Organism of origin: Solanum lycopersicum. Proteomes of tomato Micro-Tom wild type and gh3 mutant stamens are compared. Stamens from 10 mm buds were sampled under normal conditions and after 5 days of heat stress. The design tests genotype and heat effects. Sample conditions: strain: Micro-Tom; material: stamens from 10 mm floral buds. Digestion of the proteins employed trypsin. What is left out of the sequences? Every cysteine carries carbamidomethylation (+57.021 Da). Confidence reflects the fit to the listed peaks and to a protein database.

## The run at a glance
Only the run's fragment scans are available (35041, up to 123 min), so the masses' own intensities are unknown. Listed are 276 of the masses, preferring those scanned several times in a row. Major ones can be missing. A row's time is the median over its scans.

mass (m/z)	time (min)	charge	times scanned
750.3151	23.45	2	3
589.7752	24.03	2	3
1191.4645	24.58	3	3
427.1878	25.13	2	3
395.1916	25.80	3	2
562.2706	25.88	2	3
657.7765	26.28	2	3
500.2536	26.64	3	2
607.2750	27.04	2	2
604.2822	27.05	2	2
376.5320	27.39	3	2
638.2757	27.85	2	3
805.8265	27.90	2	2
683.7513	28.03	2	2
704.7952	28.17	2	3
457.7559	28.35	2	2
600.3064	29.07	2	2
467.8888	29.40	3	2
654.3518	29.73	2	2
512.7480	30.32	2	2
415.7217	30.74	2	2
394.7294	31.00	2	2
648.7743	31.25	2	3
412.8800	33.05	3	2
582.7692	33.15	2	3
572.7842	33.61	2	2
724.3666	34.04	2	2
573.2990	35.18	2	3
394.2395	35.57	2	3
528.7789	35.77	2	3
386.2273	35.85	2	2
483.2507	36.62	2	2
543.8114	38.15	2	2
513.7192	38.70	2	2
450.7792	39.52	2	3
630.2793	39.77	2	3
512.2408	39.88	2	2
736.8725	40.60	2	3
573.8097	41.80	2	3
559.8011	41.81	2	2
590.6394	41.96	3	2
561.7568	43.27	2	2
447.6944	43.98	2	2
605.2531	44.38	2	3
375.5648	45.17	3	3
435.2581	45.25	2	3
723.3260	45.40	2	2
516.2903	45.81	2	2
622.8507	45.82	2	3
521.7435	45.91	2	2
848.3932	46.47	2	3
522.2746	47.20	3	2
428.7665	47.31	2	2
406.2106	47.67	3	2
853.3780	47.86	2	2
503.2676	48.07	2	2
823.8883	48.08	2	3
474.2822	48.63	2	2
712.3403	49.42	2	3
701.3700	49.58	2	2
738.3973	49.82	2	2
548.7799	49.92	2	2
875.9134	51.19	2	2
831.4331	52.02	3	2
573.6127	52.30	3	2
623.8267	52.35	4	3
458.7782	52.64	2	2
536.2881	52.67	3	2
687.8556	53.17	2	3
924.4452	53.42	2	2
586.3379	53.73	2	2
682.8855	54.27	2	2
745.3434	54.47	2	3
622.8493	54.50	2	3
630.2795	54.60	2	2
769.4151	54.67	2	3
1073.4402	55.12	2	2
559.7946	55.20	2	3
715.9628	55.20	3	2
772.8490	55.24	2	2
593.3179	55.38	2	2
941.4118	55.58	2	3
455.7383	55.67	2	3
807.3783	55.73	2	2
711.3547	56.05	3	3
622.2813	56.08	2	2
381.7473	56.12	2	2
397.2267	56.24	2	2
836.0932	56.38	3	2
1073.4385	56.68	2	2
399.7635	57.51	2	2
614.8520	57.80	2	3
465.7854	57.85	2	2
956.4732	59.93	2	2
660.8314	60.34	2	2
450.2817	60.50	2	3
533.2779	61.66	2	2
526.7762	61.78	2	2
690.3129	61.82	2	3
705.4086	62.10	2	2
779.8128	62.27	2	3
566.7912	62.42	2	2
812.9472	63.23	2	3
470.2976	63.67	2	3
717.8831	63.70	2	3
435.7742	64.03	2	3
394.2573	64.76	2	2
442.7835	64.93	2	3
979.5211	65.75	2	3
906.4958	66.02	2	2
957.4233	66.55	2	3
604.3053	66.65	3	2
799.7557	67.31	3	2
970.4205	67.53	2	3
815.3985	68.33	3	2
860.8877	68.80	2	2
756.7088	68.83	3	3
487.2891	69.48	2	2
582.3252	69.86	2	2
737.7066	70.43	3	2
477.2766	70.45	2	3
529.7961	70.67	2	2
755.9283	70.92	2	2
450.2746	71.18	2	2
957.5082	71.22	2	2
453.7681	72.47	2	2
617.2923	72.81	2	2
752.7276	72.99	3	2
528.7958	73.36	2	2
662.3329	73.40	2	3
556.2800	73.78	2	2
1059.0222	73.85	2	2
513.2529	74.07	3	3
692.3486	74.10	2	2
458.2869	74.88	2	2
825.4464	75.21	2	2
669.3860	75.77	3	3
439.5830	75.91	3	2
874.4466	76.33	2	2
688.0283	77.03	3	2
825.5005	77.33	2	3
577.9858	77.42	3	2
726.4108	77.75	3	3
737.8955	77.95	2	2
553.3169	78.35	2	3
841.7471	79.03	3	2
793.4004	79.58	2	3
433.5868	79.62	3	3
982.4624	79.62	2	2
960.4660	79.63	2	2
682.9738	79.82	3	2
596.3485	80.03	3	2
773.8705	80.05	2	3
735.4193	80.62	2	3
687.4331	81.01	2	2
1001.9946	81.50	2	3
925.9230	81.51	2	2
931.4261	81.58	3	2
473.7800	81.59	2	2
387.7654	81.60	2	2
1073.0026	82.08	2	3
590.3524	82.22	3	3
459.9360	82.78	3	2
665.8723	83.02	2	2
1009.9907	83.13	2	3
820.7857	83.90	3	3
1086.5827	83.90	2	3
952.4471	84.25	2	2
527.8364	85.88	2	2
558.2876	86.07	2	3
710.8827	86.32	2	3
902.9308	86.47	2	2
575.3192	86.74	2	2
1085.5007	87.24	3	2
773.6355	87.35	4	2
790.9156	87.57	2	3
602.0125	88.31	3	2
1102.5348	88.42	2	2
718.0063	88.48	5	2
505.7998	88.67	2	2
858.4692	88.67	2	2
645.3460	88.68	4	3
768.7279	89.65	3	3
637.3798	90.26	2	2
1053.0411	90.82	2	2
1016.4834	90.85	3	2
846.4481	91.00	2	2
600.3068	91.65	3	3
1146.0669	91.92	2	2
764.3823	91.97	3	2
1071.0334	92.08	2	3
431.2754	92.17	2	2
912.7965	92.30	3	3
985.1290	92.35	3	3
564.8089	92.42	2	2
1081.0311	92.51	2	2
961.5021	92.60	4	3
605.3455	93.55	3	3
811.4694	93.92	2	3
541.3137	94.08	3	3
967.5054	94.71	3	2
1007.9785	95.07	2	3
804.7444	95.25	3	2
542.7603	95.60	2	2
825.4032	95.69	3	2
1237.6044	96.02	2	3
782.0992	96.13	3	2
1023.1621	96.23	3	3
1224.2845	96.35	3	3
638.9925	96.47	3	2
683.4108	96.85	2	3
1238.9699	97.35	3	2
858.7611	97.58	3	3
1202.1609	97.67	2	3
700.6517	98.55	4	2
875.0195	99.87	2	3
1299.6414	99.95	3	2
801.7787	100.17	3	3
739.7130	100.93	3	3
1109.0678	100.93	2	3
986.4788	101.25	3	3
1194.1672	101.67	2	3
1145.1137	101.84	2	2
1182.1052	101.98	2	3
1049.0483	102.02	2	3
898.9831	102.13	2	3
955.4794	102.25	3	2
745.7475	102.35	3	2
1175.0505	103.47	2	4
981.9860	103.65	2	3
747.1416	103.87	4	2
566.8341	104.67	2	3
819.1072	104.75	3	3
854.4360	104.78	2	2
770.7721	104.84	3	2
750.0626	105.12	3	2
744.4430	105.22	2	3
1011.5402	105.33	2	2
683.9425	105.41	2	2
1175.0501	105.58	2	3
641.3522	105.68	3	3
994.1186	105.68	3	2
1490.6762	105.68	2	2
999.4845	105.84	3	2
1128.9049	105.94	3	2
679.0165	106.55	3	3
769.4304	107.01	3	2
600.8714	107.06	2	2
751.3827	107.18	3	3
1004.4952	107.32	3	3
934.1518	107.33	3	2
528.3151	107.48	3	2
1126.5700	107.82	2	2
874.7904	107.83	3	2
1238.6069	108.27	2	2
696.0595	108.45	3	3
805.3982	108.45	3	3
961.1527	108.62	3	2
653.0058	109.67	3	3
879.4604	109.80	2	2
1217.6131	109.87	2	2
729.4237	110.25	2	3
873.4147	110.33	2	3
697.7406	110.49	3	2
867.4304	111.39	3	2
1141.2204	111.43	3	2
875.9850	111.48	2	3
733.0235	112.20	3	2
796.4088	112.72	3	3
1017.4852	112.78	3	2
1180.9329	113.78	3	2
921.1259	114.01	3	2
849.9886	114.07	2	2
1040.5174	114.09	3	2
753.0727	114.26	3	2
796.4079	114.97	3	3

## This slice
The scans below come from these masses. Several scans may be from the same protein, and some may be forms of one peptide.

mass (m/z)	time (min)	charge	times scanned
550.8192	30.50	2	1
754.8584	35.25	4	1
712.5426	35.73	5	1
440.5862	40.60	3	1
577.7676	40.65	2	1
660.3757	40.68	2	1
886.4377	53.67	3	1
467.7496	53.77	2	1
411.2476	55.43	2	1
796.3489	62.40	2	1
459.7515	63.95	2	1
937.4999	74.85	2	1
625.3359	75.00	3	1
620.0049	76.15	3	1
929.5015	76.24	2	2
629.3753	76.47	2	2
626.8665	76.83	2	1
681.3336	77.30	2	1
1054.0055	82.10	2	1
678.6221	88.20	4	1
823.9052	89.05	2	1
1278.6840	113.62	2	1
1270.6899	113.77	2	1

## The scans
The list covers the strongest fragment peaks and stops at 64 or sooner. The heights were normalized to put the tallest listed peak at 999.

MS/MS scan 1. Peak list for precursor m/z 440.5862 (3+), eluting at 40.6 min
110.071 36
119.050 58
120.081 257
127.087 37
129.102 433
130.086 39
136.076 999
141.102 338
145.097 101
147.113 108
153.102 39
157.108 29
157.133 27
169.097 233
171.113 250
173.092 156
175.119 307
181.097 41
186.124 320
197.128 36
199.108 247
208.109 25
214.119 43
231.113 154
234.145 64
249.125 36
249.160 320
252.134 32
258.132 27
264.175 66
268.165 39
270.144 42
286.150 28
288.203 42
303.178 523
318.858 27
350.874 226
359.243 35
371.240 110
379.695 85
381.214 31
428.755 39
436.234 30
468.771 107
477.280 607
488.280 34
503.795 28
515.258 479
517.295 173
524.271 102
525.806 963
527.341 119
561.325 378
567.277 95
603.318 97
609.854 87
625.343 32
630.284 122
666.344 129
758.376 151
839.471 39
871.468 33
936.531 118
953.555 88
Ions assigned: y1 175.119, y3 371.240, y3²⁺ 186.124, y4 527.341, y4²⁺ 264.175, y7²⁺ 428.755, y8 953.555, y8²⁺ 477.280, y9²⁺ 525.806, y9³⁺ 350.874, y10²⁺ 561.325, y11²⁺ 609.854, b2 199.108, b3 270.144, y1-H2O 157.108, y5-NH3 625.343, y7-NH3 839.471, y8-NH3 936.531, y8-NH3²⁺ 468.771, y9-NH3²⁺ 517.295, b2-H2O 181.097, b3-H2O 252.134, a2 171.113, PA-CO internal 141.102, PA internal 169.097, PV internal 197.128, PPTID internal 524.271
Peptide call: TPAPPTIDRPVR, 0.99
Probable co-eluting peptide: YLTAIKDPDQR/3 at m/z 440.57, with y2 303.178, y4 515.258, y5 630.284, y6 758.376, y7 871.468

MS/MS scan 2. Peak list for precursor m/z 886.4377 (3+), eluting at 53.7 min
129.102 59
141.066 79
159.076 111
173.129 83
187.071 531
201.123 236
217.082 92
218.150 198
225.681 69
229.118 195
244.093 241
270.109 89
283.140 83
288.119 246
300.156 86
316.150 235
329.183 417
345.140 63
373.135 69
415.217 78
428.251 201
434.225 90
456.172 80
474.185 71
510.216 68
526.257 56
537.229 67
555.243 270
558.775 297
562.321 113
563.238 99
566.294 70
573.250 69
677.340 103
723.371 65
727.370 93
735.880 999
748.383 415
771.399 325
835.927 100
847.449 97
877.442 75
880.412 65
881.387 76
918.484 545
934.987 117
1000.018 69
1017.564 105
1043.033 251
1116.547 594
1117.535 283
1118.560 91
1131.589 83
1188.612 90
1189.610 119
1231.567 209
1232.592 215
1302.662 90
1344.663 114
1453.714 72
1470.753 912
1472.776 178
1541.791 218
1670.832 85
Ions assigned: y2 218.150, y4 434.225, y5 562.321, y6 677.340, y7 748.383, y8 847.449, y9 918.484, y10 1017.564, y11 1131.589, y12 1188.612, y13 1302.662, y15 1470.753, y15²⁺ 735.880, y16 1541.791, y16²⁺ 771.399, y17 1670.832, y17²⁺ 835.927, y19²⁺ 934.987, y21²⁺ 1043.033, b2 187.071, b3 244.093, b4 373.135, b5 474.185, b6 573.250, y1-H2O 129.102, y2-NH3 201.123, y3-H2O 329.183, y15-NH3 1453.714, y15-NH3²⁺ 727.370, b5-H2O 456.172, b6-H2O 555.243, a2 159.076, a4 345.140, SE internal 217.082, EV internal 229.118, GET-H2O internal 270.109, PAN internal 283.140, GET internal 288.119, VEA internal 300.156, VSE internal 316.150, VSEV internal 415.217, y12 iso1 1189.610
Peptide call: GEGETVSEVVEAPANGNVAVADKSEAK, 0.99

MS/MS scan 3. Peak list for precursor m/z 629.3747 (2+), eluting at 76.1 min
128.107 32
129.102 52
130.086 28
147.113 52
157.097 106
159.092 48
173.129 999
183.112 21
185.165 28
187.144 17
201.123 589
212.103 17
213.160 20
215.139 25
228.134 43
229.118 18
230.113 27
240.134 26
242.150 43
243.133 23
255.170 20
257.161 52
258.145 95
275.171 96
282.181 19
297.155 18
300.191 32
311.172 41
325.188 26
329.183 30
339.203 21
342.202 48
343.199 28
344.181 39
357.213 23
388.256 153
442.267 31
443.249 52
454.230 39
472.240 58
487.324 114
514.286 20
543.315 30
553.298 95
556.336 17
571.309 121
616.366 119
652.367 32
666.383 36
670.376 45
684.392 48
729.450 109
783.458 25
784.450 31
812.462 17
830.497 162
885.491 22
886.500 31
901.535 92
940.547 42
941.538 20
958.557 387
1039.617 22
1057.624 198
Ions assigned: y1 147.113, y2 275.171, y3 388.256, y4 487.324, y5 616.366, y6 729.450, y7 830.497, y8 901.535, y9 958.557, y10 1057.624, b2 201.123, b3 300.191, b4 357.213, y1-H2O 129.102, y1-NH3 130.086, y2-H2O 257.161, y2-NH3 258.145, y8-H2O²⁺ 442.267, y9-H2O 940.547, y9-NH3 941.538, y10-H2O 1039.617, b2-H2O 183.112, b3-H2O 282.181, b4-H2O 339.203, a2 173.129, VG internal 157.097, IV-CO internal 185.165, TL-CO internal 187.144, GAT-H2O internal 212.103, IV internal 213.160, TL internal 215.139, VGA internal 228.134, EV internal 229.118, GAT internal 230.113, IQ internal 242.150, LE internal 243.133, VGAT internal 329.183, LEV internal 342.202, GATL internal 343.199, TLE internal 344.181, TLEV internal 443.249
Peptide call: SIVGATLEVIQK, 0.99

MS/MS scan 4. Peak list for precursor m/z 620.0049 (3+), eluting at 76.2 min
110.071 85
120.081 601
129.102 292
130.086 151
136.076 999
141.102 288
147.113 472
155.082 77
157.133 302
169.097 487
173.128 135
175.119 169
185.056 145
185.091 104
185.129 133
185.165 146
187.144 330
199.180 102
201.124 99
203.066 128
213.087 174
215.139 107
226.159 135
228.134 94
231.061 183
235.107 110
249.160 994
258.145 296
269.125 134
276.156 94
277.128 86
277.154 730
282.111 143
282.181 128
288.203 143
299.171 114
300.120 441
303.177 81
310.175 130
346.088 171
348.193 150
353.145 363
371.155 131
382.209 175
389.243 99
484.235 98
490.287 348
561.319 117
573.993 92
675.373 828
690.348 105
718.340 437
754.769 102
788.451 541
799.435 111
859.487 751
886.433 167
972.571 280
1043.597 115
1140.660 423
Ions assigned: y1 147.113, y2 276.156, y3 389.243, y4 490.287, y5 561.319, y6 675.373, y7 788.451, y8 859.487, y9 972.571, y10 1043.597, y11 1140.660, b2 277.154, b3 348.193, b7 718.340, b9 886.433, y1-H2O 129.102, y1-NH3 130.086, y2-H2O 258.145, a2 249.160, a7 690.348, AP-CO internal 141.102, AL-CO internal 157.133, AP internal 169.097, DS-H2O internal 185.056, PD-CO internal 185.091, AL internal 185.129, TI-CO internal 187.144, DS internal 203.066, PD internal 213.087, TI internal 215.139, IN internal 228.134, YA internal 235.107, PDS-H2O internal 282.111, PAL internal 282.181, AIN internal 299.171, PDS internal 300.120, APDS internal 371.155, Y immonium 136.076
Peptide call: LYAPDSAPALAINATIEK, 0.99

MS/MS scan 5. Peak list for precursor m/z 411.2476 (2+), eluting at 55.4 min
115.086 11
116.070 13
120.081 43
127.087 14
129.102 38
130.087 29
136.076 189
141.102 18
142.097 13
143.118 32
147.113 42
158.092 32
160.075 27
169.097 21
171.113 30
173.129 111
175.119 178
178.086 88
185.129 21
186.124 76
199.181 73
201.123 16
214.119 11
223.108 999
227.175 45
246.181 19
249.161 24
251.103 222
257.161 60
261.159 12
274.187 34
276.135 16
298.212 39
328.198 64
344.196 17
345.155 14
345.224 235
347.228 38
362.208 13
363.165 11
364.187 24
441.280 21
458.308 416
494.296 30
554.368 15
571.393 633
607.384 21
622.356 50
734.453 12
Ions assigned: y1 175.119, y2 274.187, y3 345.224, y4 458.308, y5 571.393, y6 734.453, b2 251.103, b3 364.187, y1-NH3 158.092, y2-NH3 257.161, y3-NH3 328.198, y4-NH3 441.280, y5-NH3 554.368, a2 223.108, AV-CO internal 143.118, AV internal 171.113, IA internal 185.129, LI-CO internal 199.181, LI internal 227.175, LIA internal 298.212, Y immonium 136.076
Peptide call: SYLIAVR, 0.99

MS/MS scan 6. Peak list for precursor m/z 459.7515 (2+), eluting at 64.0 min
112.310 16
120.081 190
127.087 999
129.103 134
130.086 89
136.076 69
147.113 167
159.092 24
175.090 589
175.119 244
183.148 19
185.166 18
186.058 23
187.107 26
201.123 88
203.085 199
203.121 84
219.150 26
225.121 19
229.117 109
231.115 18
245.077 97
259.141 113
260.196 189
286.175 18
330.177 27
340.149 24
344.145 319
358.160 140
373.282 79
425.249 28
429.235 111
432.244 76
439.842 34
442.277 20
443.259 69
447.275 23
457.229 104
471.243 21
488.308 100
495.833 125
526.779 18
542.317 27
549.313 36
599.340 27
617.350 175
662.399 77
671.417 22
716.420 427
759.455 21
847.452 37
Ions assigned: y1 147.113, y2 260.196, y3 373.282, y4 488.308, y5 617.350, y6 716.420, y7 847.452, b2 203.085, y1-H2O 129.103, y1-NH3 130.086, y5-H2O 599.340, a2 175.090, EDL-H2O internal 340.149, VED internal 344.145, EDL internal 358.160, VEDL internal 457.229, EDLL internal 471.243
Peptide call: AMVEDLLK, 0.99

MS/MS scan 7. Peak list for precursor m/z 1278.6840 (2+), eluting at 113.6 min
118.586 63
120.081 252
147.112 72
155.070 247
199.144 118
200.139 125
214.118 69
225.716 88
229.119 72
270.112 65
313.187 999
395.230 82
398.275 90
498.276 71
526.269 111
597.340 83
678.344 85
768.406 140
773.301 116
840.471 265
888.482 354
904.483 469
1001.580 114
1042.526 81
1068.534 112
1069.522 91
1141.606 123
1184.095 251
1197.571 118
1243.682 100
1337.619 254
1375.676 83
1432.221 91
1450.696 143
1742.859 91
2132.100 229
Ions assigned: y1 147.112, y6 678.344, y8 888.482, y9 1001.580, y11 1243.682, b2 199.144, b3 313.187, y2-H2O 200.139, b10-NH3 1068.534
Peptide call: VVNIPNSM(ox)TILDELLPISIEMAK, 0.90

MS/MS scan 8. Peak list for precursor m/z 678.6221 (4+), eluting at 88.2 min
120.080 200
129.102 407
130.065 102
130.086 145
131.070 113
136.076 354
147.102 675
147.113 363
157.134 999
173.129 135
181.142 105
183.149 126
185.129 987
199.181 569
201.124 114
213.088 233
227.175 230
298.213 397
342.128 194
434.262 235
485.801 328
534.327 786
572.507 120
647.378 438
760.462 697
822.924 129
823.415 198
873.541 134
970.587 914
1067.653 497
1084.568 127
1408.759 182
Ions assigned: y1 147.113, y4 434.262, y6 647.378, y7 760.462, y8 873.541, y9 970.587, y9²⁺ 485.801, y10 1067.653, y10²⁺ 534.327, y13 1408.759, b2 185.129, b3 298.213, b14²⁺ 822.924, y1-H2O 129.102, y1-NH3 130.086, a2 157.134, SL-CO internal 173.129, LI-CO internal 199.181, SL internal 201.124, PD internal 213.088, LI internal 227.175, PDE internal 342.128, F immonium 120.080, Y immonium 136.076
Peptide call: LALIFSHTEKYPDEPPLLNVSSLK, 0.90

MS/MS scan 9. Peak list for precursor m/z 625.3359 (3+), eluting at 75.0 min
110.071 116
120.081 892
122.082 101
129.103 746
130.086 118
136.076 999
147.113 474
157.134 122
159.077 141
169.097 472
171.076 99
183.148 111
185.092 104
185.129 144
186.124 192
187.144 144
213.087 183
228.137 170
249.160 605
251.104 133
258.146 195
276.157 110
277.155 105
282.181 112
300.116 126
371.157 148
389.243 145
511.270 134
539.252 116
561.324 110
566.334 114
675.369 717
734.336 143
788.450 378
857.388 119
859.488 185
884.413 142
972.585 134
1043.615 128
Ions assigned: y1 147.113, y2 276.157, y3 389.243, y5 561.324, y6 675.369, y7 788.450, y8 859.488, y9 972.585, y10 1043.615, b2 277.155, b7 734.336, y1-H2O 129.103, y1-NH3 130.086, y2-H2O 258.146, b9-H2O 884.413, a2 249.160, AL-CO internal 157.134, SA internal 159.077, AP internal 169.097, SP internal 185.092, AL internal 185.129, PD internal 213.087, IN internal 228.137, YS internal 251.104, PAL internal 282.181, PDSA internal 371.157, Y immonium 136.076
Peptide call: LYSPDSAPALAINATIEK, 0.99

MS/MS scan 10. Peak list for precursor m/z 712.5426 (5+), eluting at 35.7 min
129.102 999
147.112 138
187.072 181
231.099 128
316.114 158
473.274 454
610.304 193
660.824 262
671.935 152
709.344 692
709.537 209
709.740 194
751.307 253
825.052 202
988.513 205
Ions assigned: y1 147.112, y4 473.274, y8 988.513, b2 187.072, b3 316.114, y1-H2O 129.102
Peptide call: GEEVKETNETKEEEKPDQEIEVEEEKPQTK, 0.60

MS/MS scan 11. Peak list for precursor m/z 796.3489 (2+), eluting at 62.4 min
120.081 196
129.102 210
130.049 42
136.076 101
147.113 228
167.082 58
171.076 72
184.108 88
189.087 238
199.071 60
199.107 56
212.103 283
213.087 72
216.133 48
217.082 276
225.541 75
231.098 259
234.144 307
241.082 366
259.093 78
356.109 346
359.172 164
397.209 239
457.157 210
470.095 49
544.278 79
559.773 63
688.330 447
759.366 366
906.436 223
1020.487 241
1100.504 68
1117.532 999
Ions assigned: y1 147.113, y2 234.144, y3 397.209, y4 544.278, y6 688.330, y7 759.366, y8 906.436, y9 1020.487, y10 1117.532, b2 259.093, y1-H2O 129.102, y2-H2O 216.133, y10-NH3 1100.504, b2-H2O 241.082, b3-H2O 356.109, b4-H2O 457.157, a2 231.098, PN-CO internal 184.108, DT-CO internal 189.087, DT-H2O internal 199.071, TP internal 199.107, PN internal 212.103, DT internal 217.082, PNF internal 359.172, F immonium 120.081, Y immonium 136.076
Peptide call: EEDTPNFAGSFYSK, 0.99

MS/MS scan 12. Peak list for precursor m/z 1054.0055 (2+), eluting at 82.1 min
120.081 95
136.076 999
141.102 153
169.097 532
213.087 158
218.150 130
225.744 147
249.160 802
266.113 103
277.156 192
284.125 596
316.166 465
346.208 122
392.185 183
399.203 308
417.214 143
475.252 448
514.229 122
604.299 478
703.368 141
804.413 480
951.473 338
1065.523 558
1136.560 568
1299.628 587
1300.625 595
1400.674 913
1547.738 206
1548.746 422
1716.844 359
Ions assigned: y2 218.150, y3 346.208, y4 475.252, y5 604.299, y6 703.368, y7 804.413, y8 951.473, y9 1065.523, y10 1136.560, y11 1299.628, y12 1400.674, y13 1547.738, b2 277.156, b3 392.185, a2 249.160, PA-CO internal 141.102, PA internal 169.097, DP internal 213.087, DPA internal 284.125, PAF internal 316.166, PAFT internal 417.214, F immonium 120.081, Y immonium 136.076, y11 iso1 1300.625
Peptide call: YIDPAFTYANFTVEEQAK, 0.99

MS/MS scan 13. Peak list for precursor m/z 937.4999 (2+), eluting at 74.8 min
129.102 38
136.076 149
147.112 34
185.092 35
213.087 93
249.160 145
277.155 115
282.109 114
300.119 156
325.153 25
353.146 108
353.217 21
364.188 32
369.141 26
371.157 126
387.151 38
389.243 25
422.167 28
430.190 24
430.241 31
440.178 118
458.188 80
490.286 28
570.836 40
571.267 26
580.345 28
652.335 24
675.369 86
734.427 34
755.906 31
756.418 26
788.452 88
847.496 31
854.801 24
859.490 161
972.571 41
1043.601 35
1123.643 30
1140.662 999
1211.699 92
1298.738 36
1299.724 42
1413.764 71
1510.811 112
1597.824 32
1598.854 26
Same neutral mass as scan 9, in a different charge state and at about the same time. Recurring here: that scan's b2, y1, y3, y6, y7, y8, y9 and y10.
Ions assigned: y1 147.112, y3 389.243, y4 490.286, y6 675.369, y7 788.452, y8 859.490, y9 972.571, y10 1043.601, y11 1140.662, y11²⁺ 570.836, y12 1211.699, y13 1298.738, y14 1413.764, y15 1510.811, y15²⁺ 755.906, y16 1597.824, b2 277.155, b3 364.188, b16 1598.854, y1-H2O 129.102, y11-NH3 1123.643, a2 249.160, SP internal 185.092, PD internal 213.087, SPD-H2O internal 282.109, SPD internal 300.119, APAL internal 353.217, PDSA internal 371.157, SPDS internal 387.151, PALAIN internal 580.345, Y immonium 136.076
Peptide call: LYSPDSAPALAINATIEK, 0.99

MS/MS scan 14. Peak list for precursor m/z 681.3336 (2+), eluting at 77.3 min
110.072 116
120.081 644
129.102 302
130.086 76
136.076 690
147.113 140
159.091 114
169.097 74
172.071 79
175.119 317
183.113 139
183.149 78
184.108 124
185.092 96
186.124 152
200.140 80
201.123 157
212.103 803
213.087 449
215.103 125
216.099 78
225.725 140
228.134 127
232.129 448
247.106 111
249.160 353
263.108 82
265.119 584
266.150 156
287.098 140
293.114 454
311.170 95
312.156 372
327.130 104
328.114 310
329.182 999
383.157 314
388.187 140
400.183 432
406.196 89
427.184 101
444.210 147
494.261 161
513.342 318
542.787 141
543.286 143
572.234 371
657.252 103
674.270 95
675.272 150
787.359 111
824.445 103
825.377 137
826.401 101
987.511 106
Ions assigned: y2 232.129, y3 329.182, y4 444.210, b2 293.114, b3 406.196, y2-NH3 215.103, y3-H2O 311.170, y3-NH3 312.156, y4-NH3 427.184, b3-H2O 388.187, b7-H2O 787.359, a2 265.119, NGD internal 287.098, DPN internal 327.130, LNGD internal 400.183, Y immonium 136.076
Peptide call: EYLNGDLIDPNV, 0.90

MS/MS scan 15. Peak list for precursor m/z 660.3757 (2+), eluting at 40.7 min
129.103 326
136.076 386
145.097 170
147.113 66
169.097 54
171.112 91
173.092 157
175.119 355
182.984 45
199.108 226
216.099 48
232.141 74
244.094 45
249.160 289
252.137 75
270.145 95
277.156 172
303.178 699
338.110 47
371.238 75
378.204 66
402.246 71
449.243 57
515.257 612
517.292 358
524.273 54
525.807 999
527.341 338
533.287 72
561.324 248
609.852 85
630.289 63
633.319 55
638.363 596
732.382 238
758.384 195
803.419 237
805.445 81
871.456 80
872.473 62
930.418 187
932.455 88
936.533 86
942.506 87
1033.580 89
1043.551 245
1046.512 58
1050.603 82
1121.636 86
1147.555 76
The same neutral mass as scan 1, at another charge and at about the same time. The peaks in common include that scan's b2, b3, y1, y3, y4, y9²⁺, y10²⁺ and y11²⁺.
Ions assigned: y1 175.119, y3 371.238, y4 527.341, y9 1050.603, y9²⁺ 525.807, y10 1121.636, y10²⁺ 561.324, y11²⁺ 609.852, b2 199.108, b3 270.145, y8-NH3 936.533, y9-NH3 1033.580, y9-NH3²⁺ 517.292, b3-H2O 252.137, a2 171.112, PPTID internal 524.273
Peptide call: TPAPPTIDRPVR, 0.99
Probable co-eluting peptide: TATNEAAQMGIGR/2 at m/z 660.32, with b2 173.092, y2 232.141, y4 402.246, y5 533.287, y7 732.382, y8 803.419, y10 1046.512, y11 1147.555

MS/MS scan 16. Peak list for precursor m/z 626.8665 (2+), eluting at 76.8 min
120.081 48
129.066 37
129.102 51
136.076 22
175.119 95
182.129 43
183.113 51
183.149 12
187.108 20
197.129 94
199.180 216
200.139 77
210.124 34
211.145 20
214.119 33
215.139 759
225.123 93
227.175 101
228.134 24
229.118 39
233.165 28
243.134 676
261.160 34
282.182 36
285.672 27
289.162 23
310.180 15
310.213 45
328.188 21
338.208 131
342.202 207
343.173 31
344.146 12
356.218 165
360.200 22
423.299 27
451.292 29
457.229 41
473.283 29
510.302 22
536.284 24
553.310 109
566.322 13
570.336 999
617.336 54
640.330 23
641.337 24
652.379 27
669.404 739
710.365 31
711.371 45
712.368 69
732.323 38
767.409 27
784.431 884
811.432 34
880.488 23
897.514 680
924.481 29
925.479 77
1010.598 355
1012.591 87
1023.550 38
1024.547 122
Ions assigned: y1 175.119, y2 289.162, y3 360.200, y4 473.283, y5 570.336, y5²⁺ 285.672, y6 669.404, y7 784.431, y8 897.514, y9 1010.598, b2 243.134, b3 356.218, y3-NH3 343.173, y5-NH3 553.310, y6-NH3 652.379, y7-NH3 767.409, y8-NH3 880.488, b2-H2O 225.123, b3-H2O 338.208, b4-H2O 451.292, b5-H2O 566.322, a2 215.139, PL-CO internal 183.149, VP internal 197.129, II-CO internal 199.180, PL internal 211.145, II internal 227.175, ID internal 229.118, PLA internal 282.182, VPL internal 310.213, IDV internal 328.188, IID internal 342.202
Peptide call: EIIIDVPLANR, 0.99

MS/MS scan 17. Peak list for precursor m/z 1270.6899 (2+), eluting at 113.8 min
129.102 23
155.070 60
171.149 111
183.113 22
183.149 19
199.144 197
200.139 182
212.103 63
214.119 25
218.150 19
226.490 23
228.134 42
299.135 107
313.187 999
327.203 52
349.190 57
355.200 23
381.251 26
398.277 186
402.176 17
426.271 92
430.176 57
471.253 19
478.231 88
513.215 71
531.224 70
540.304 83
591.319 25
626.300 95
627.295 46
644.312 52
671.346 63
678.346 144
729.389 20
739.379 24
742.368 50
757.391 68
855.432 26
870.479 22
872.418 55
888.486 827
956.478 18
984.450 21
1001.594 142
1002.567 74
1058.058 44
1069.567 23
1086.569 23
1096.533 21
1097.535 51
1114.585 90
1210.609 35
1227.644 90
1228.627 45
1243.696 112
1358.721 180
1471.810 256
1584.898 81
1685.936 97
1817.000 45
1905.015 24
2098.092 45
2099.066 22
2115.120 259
Relative to scan 7, this peptide measures about 15.99 Da lighter. Shared peaks include that scan's b2, b3, y6, y8 and y11.
Ions assigned: y2 218.150, y3 349.190, y4 478.231, y5 591.319, y6 678.346, y8 888.486, y11 1243.696, y12 1358.721, y13 1471.810, y14 1584.898, y15 1685.936, y16 1817.000, y19 2115.120, y19²⁺ 1058.058, y20²⁺ 1114.585, b2 199.144, b3 313.187, b4 426.271, b8 855.432, b9 956.478, b10 1069.567, y1-H2O 129.102, y2-H2O 200.139, y8-H2O 870.479, y12-NH3²⁺ 671.346, y19-NH3 2098.092, a2 171.149, a4 398.277, PN internal 212.103, VN internal 214.119, NI internal 228.134, PNS internal 299.135, VNI internal 327.203, PNSM internal 430.176, PNSMT internal 531.224, PISIE internal 540.304, PNSMTI internal 644.312
Peptide call: VVNIPNSMTILDELLPISIEMAK, 0.99

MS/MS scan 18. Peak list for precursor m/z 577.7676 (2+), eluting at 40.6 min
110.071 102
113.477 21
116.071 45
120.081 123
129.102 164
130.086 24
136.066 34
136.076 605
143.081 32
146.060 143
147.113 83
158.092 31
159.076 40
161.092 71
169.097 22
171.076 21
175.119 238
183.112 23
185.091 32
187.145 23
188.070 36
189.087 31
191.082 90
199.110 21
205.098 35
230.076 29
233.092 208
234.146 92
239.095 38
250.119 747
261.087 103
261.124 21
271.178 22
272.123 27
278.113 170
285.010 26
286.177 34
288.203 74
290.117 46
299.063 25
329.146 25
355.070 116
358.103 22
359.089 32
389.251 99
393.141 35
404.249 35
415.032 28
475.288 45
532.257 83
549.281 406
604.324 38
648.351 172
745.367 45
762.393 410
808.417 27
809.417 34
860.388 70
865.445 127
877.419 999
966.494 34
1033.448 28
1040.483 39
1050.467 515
Ions assigned: y1 175.119, y2 288.203, y3 389.251, y4 549.281, y5 648.351, y6 762.393, y7 877.419, y8 1040.483, b2 278.113, b3 393.141, y1-NH3 158.092, y2-NH3 271.178, y4-NH3 532.257, y6-NH3 745.367, y7-NH3 860.388, b2-NH3 261.087, a2 250.119, DN internal 230.076, DNV internal 329.146, Y immonium 136.076
Peptide call: NYDNVCTLR, 0.99

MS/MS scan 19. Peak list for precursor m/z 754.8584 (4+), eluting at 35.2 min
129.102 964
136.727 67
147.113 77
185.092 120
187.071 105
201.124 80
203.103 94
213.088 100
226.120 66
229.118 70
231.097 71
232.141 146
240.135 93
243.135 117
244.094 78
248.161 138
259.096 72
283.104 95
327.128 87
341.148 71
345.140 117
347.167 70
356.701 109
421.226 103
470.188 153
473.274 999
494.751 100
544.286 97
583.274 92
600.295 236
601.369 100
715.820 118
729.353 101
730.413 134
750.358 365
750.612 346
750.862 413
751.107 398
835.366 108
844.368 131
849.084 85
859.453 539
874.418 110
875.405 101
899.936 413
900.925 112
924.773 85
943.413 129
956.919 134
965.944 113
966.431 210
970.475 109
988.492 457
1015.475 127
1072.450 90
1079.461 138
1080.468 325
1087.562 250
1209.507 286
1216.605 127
Ions assigned: y1 147.113, y2 248.161, y4 473.274, y5 601.369, y5³⁺ 201.124, y6 730.413, y7 859.453, y8 988.492, y8²⁺ 494.751, y9 1087.562, y9²⁺ 544.286, y10 1216.605, y15²⁺ 899.936, y15³⁺ 600.295, b2 231.097, b3 345.140, b12²⁺ 715.820, b14²⁺ 844.368, y1-H2O 129.102, y6-H2O²⁺ 356.701, y7-H2O²⁺ 421.226, y8-H2O 970.475, b2-H2O 213.088, b3-H2O 327.128, b8-H2O 943.413, b9-H2O 1072.450, b14-H2O²⁺ 835.366, b16-NH3²⁺ 956.919, a2 203.103, p-H2O⁴⁺ 750.358, p-NH3⁴⁺ 750.612, PQ internal 226.120, EV internal 229.118, EI internal 243.135, NE internal 244.094, PDQ internal 341.148, PDQE internal 470.188, PDQEI internal 583.274, p-NH3⁴⁺ iso1 750.862, p-NH3⁴⁺ iso2 751.107
Peptide call: ETNETKEEEKPDQEIEVEEEKPQTK, 0.99

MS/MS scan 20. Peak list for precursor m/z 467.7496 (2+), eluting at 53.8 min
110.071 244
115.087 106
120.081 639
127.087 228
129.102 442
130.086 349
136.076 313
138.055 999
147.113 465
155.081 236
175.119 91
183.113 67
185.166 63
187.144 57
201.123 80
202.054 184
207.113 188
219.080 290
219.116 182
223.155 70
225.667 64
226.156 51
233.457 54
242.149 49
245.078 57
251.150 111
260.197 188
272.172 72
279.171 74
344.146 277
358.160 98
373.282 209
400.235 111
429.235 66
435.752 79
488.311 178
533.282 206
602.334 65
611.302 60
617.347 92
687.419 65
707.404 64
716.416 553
Compared with scan 6, the neutral mass is about 16.00 Da heavier. The peaks in common include that scan's y1, y2, y3, y4, y5 and y6. Moved by the same mass: scan 6's b2 to 219.080.
Ions assigned: y1 147.113, y2 260.197, y3 373.282, y4 488.311, y5 617.347, y6 716.416, b2 219.080, y1-H2O 129.102, y1-NH3 130.086, b2-CH4SO 155.081, b6-CH4SO 611.302, p-CH4SO²⁺ 435.752, VED internal 344.146, EDL internal 358.160
Peptide call: AM(ox)VEDLLK, 0.99

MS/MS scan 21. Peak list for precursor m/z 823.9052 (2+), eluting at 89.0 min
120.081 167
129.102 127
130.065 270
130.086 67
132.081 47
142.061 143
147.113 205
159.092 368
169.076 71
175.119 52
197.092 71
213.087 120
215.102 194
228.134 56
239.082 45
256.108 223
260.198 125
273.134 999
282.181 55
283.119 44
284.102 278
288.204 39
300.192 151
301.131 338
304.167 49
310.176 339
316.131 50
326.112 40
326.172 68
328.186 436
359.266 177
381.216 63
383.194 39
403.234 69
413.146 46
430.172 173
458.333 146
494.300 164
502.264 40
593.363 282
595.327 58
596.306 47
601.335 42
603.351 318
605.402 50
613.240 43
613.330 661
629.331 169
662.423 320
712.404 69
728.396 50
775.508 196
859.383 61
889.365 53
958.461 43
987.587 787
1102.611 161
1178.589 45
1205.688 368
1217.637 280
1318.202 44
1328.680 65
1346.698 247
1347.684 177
Ions assigned: nothing assigned
Peptide call: not identified

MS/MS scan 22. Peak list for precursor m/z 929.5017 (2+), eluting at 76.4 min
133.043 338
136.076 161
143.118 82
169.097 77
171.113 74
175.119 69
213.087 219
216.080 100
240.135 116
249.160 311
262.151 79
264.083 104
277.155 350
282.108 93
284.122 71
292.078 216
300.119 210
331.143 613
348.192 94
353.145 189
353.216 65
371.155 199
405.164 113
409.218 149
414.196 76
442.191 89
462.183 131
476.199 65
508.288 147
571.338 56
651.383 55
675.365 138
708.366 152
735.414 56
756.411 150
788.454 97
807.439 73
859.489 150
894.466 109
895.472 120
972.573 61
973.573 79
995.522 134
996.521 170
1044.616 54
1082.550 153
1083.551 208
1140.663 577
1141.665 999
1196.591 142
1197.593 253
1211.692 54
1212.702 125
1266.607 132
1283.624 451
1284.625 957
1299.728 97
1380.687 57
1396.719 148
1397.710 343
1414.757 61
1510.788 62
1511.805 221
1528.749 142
The same neutral mass as scan 4, in a different charge state and at about the same time. Recurring here: that scan's b2, b3, y6, y7, y8, y9 and y11.
Ions assigned: y6 675.365, y7 788.454, y8 859.489, y9 972.573, y11 1140.663, y12 1211.692, b2 277.155, b3 348.192, a2 249.160, Y immonium 136.076
Peptide call: LYAPDSAPALAINATIEK, 0.90
Probable co-eluting peptide: AVCMISNSTSVAEVFSR/2 at m/z 929.45, with b2 171.113, y1 175.119, y2 262.151, b3 331.143, y3 409.218, b4 462.183, y4 508.288, y6 708.366, y7 807.439, y8 894.466, y9 995.522, y10 1082.550, y11 1196.591, y12 1283.624

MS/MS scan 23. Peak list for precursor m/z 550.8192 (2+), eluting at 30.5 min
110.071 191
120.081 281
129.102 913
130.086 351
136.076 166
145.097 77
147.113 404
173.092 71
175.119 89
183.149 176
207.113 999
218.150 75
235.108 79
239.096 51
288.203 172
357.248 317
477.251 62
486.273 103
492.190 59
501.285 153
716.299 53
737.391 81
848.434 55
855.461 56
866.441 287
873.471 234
Ions assigned: nothing assigned
Peptide call: unidentified

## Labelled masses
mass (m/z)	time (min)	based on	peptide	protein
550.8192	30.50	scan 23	unknown	-
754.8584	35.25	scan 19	ETNETKEEEKPDQEIEVEEEKPQTK	DEK-C domain-containing protein (A0A3Q7HFW0)
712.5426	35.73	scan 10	GEEVKETNETKEEEKPDQEIEVEEEKPQTK (uncertain)	DEK-C domain-containing protein (A0A3Q7HFW0), if the peptide is right
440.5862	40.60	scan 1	TPAPPTIDRPVR	DEK-C domain-containing protein (A0A3Q7HFW0)
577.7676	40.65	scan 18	NYDNVCTLR	UDP-glucose 4,6-dehydratase (A0A3Q7IBT3)
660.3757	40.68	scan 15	TPAPPTIDRPVR	DEK-C domain-containing protein (A0A3Q7HFW0)
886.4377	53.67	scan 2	GEGETVSEVVEAPANGNVAVADKSEAK	DEK-C domain-containing protein (A0A3Q7HFW0)
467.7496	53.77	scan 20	AM(ox)VEDLLK	UDP-glucose 4,6-dehydratase (A0A3Q7IBT3)
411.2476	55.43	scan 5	SYLIAVR	Photosystem I reaction center subunit III (A0A3Q7F386)
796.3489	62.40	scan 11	EEDTPNFAGSFYSK	UDP-glucose 4,6-dehydratase (A0A3Q7IBT3)
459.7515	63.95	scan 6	AMVEDLLK	UDP-glucose 4,6-dehydratase (A0A3Q7IBT3)
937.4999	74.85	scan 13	LYSPDSAPALAINATIEK	a variant or close relative of Photosystem I reaction center subunit III (A0A3Q7F386)
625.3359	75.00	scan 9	LYSPDSAPALAINATIEK	a variant or close relative of Photosystem I reaction center subunit III (A0A3Q7F386)
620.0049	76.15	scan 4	LYAPDSAPALAINATIEK	Photosystem I reaction center subunit III (A0A3Q7F386)
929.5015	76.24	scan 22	LYAPDSAPALAINATIEK	Photosystem I reaction center subunit III (A0A3Q7F386)
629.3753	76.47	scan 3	SIVGATLEVIQK	TRASH domain-containing protein (A0A3Q7IN69)
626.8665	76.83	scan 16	EIIIDVPLANR	Photosystem I reaction center subunit III (A0A3Q7F386)
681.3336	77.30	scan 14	EYLNGDLIDPNV	Photosystem I reaction center subunit III (A0A3Q7F386)
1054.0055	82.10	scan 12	YIDPAFTYANFTVEEQAK	UDP-glucose 4,6-dehydratase (A0A3Q7IBT3)
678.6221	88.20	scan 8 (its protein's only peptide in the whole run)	LALIFSHTEKYPDEPPLLNVSSLK	RWD domain-containing protein (K4BMT0) (rests on one peptide)
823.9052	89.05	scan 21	unknown	-
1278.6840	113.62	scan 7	VVNIPNSM(ox)TILDELLPISIEMAK	UDP-glucose 4,6-dehydratase (A0A3Q7IBT3)
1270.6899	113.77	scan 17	VVNIPNSMTILDELLPISIEMAK	UDP-glucose 4,6-dehydratase (A0A3Q7IBT3)

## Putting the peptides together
- Scans 1, 2, 15 and 19: 3 peptides of DEK-C domain-containing protein (A0A3Q7HFW0). These scans cover residues 2-28, 104-128 and 229-240 of its 689 residues. Scan 10 may belong here too.
- Scans 4, 5, 9, 13, 14, 16 and 22: 5 peptides of Photosystem I reaction center subunit III (A0A3Q7F386) or of its close relatives.
- Scans 6, 7, 11, 12, 17, 18 and 20: 5 peptides of UDP-glucose 4,6-dehydratase (A0A3Q7IBT3). These scans cover residues 701-714, 717-733, 758-780 and 807-824 of its 867 residues.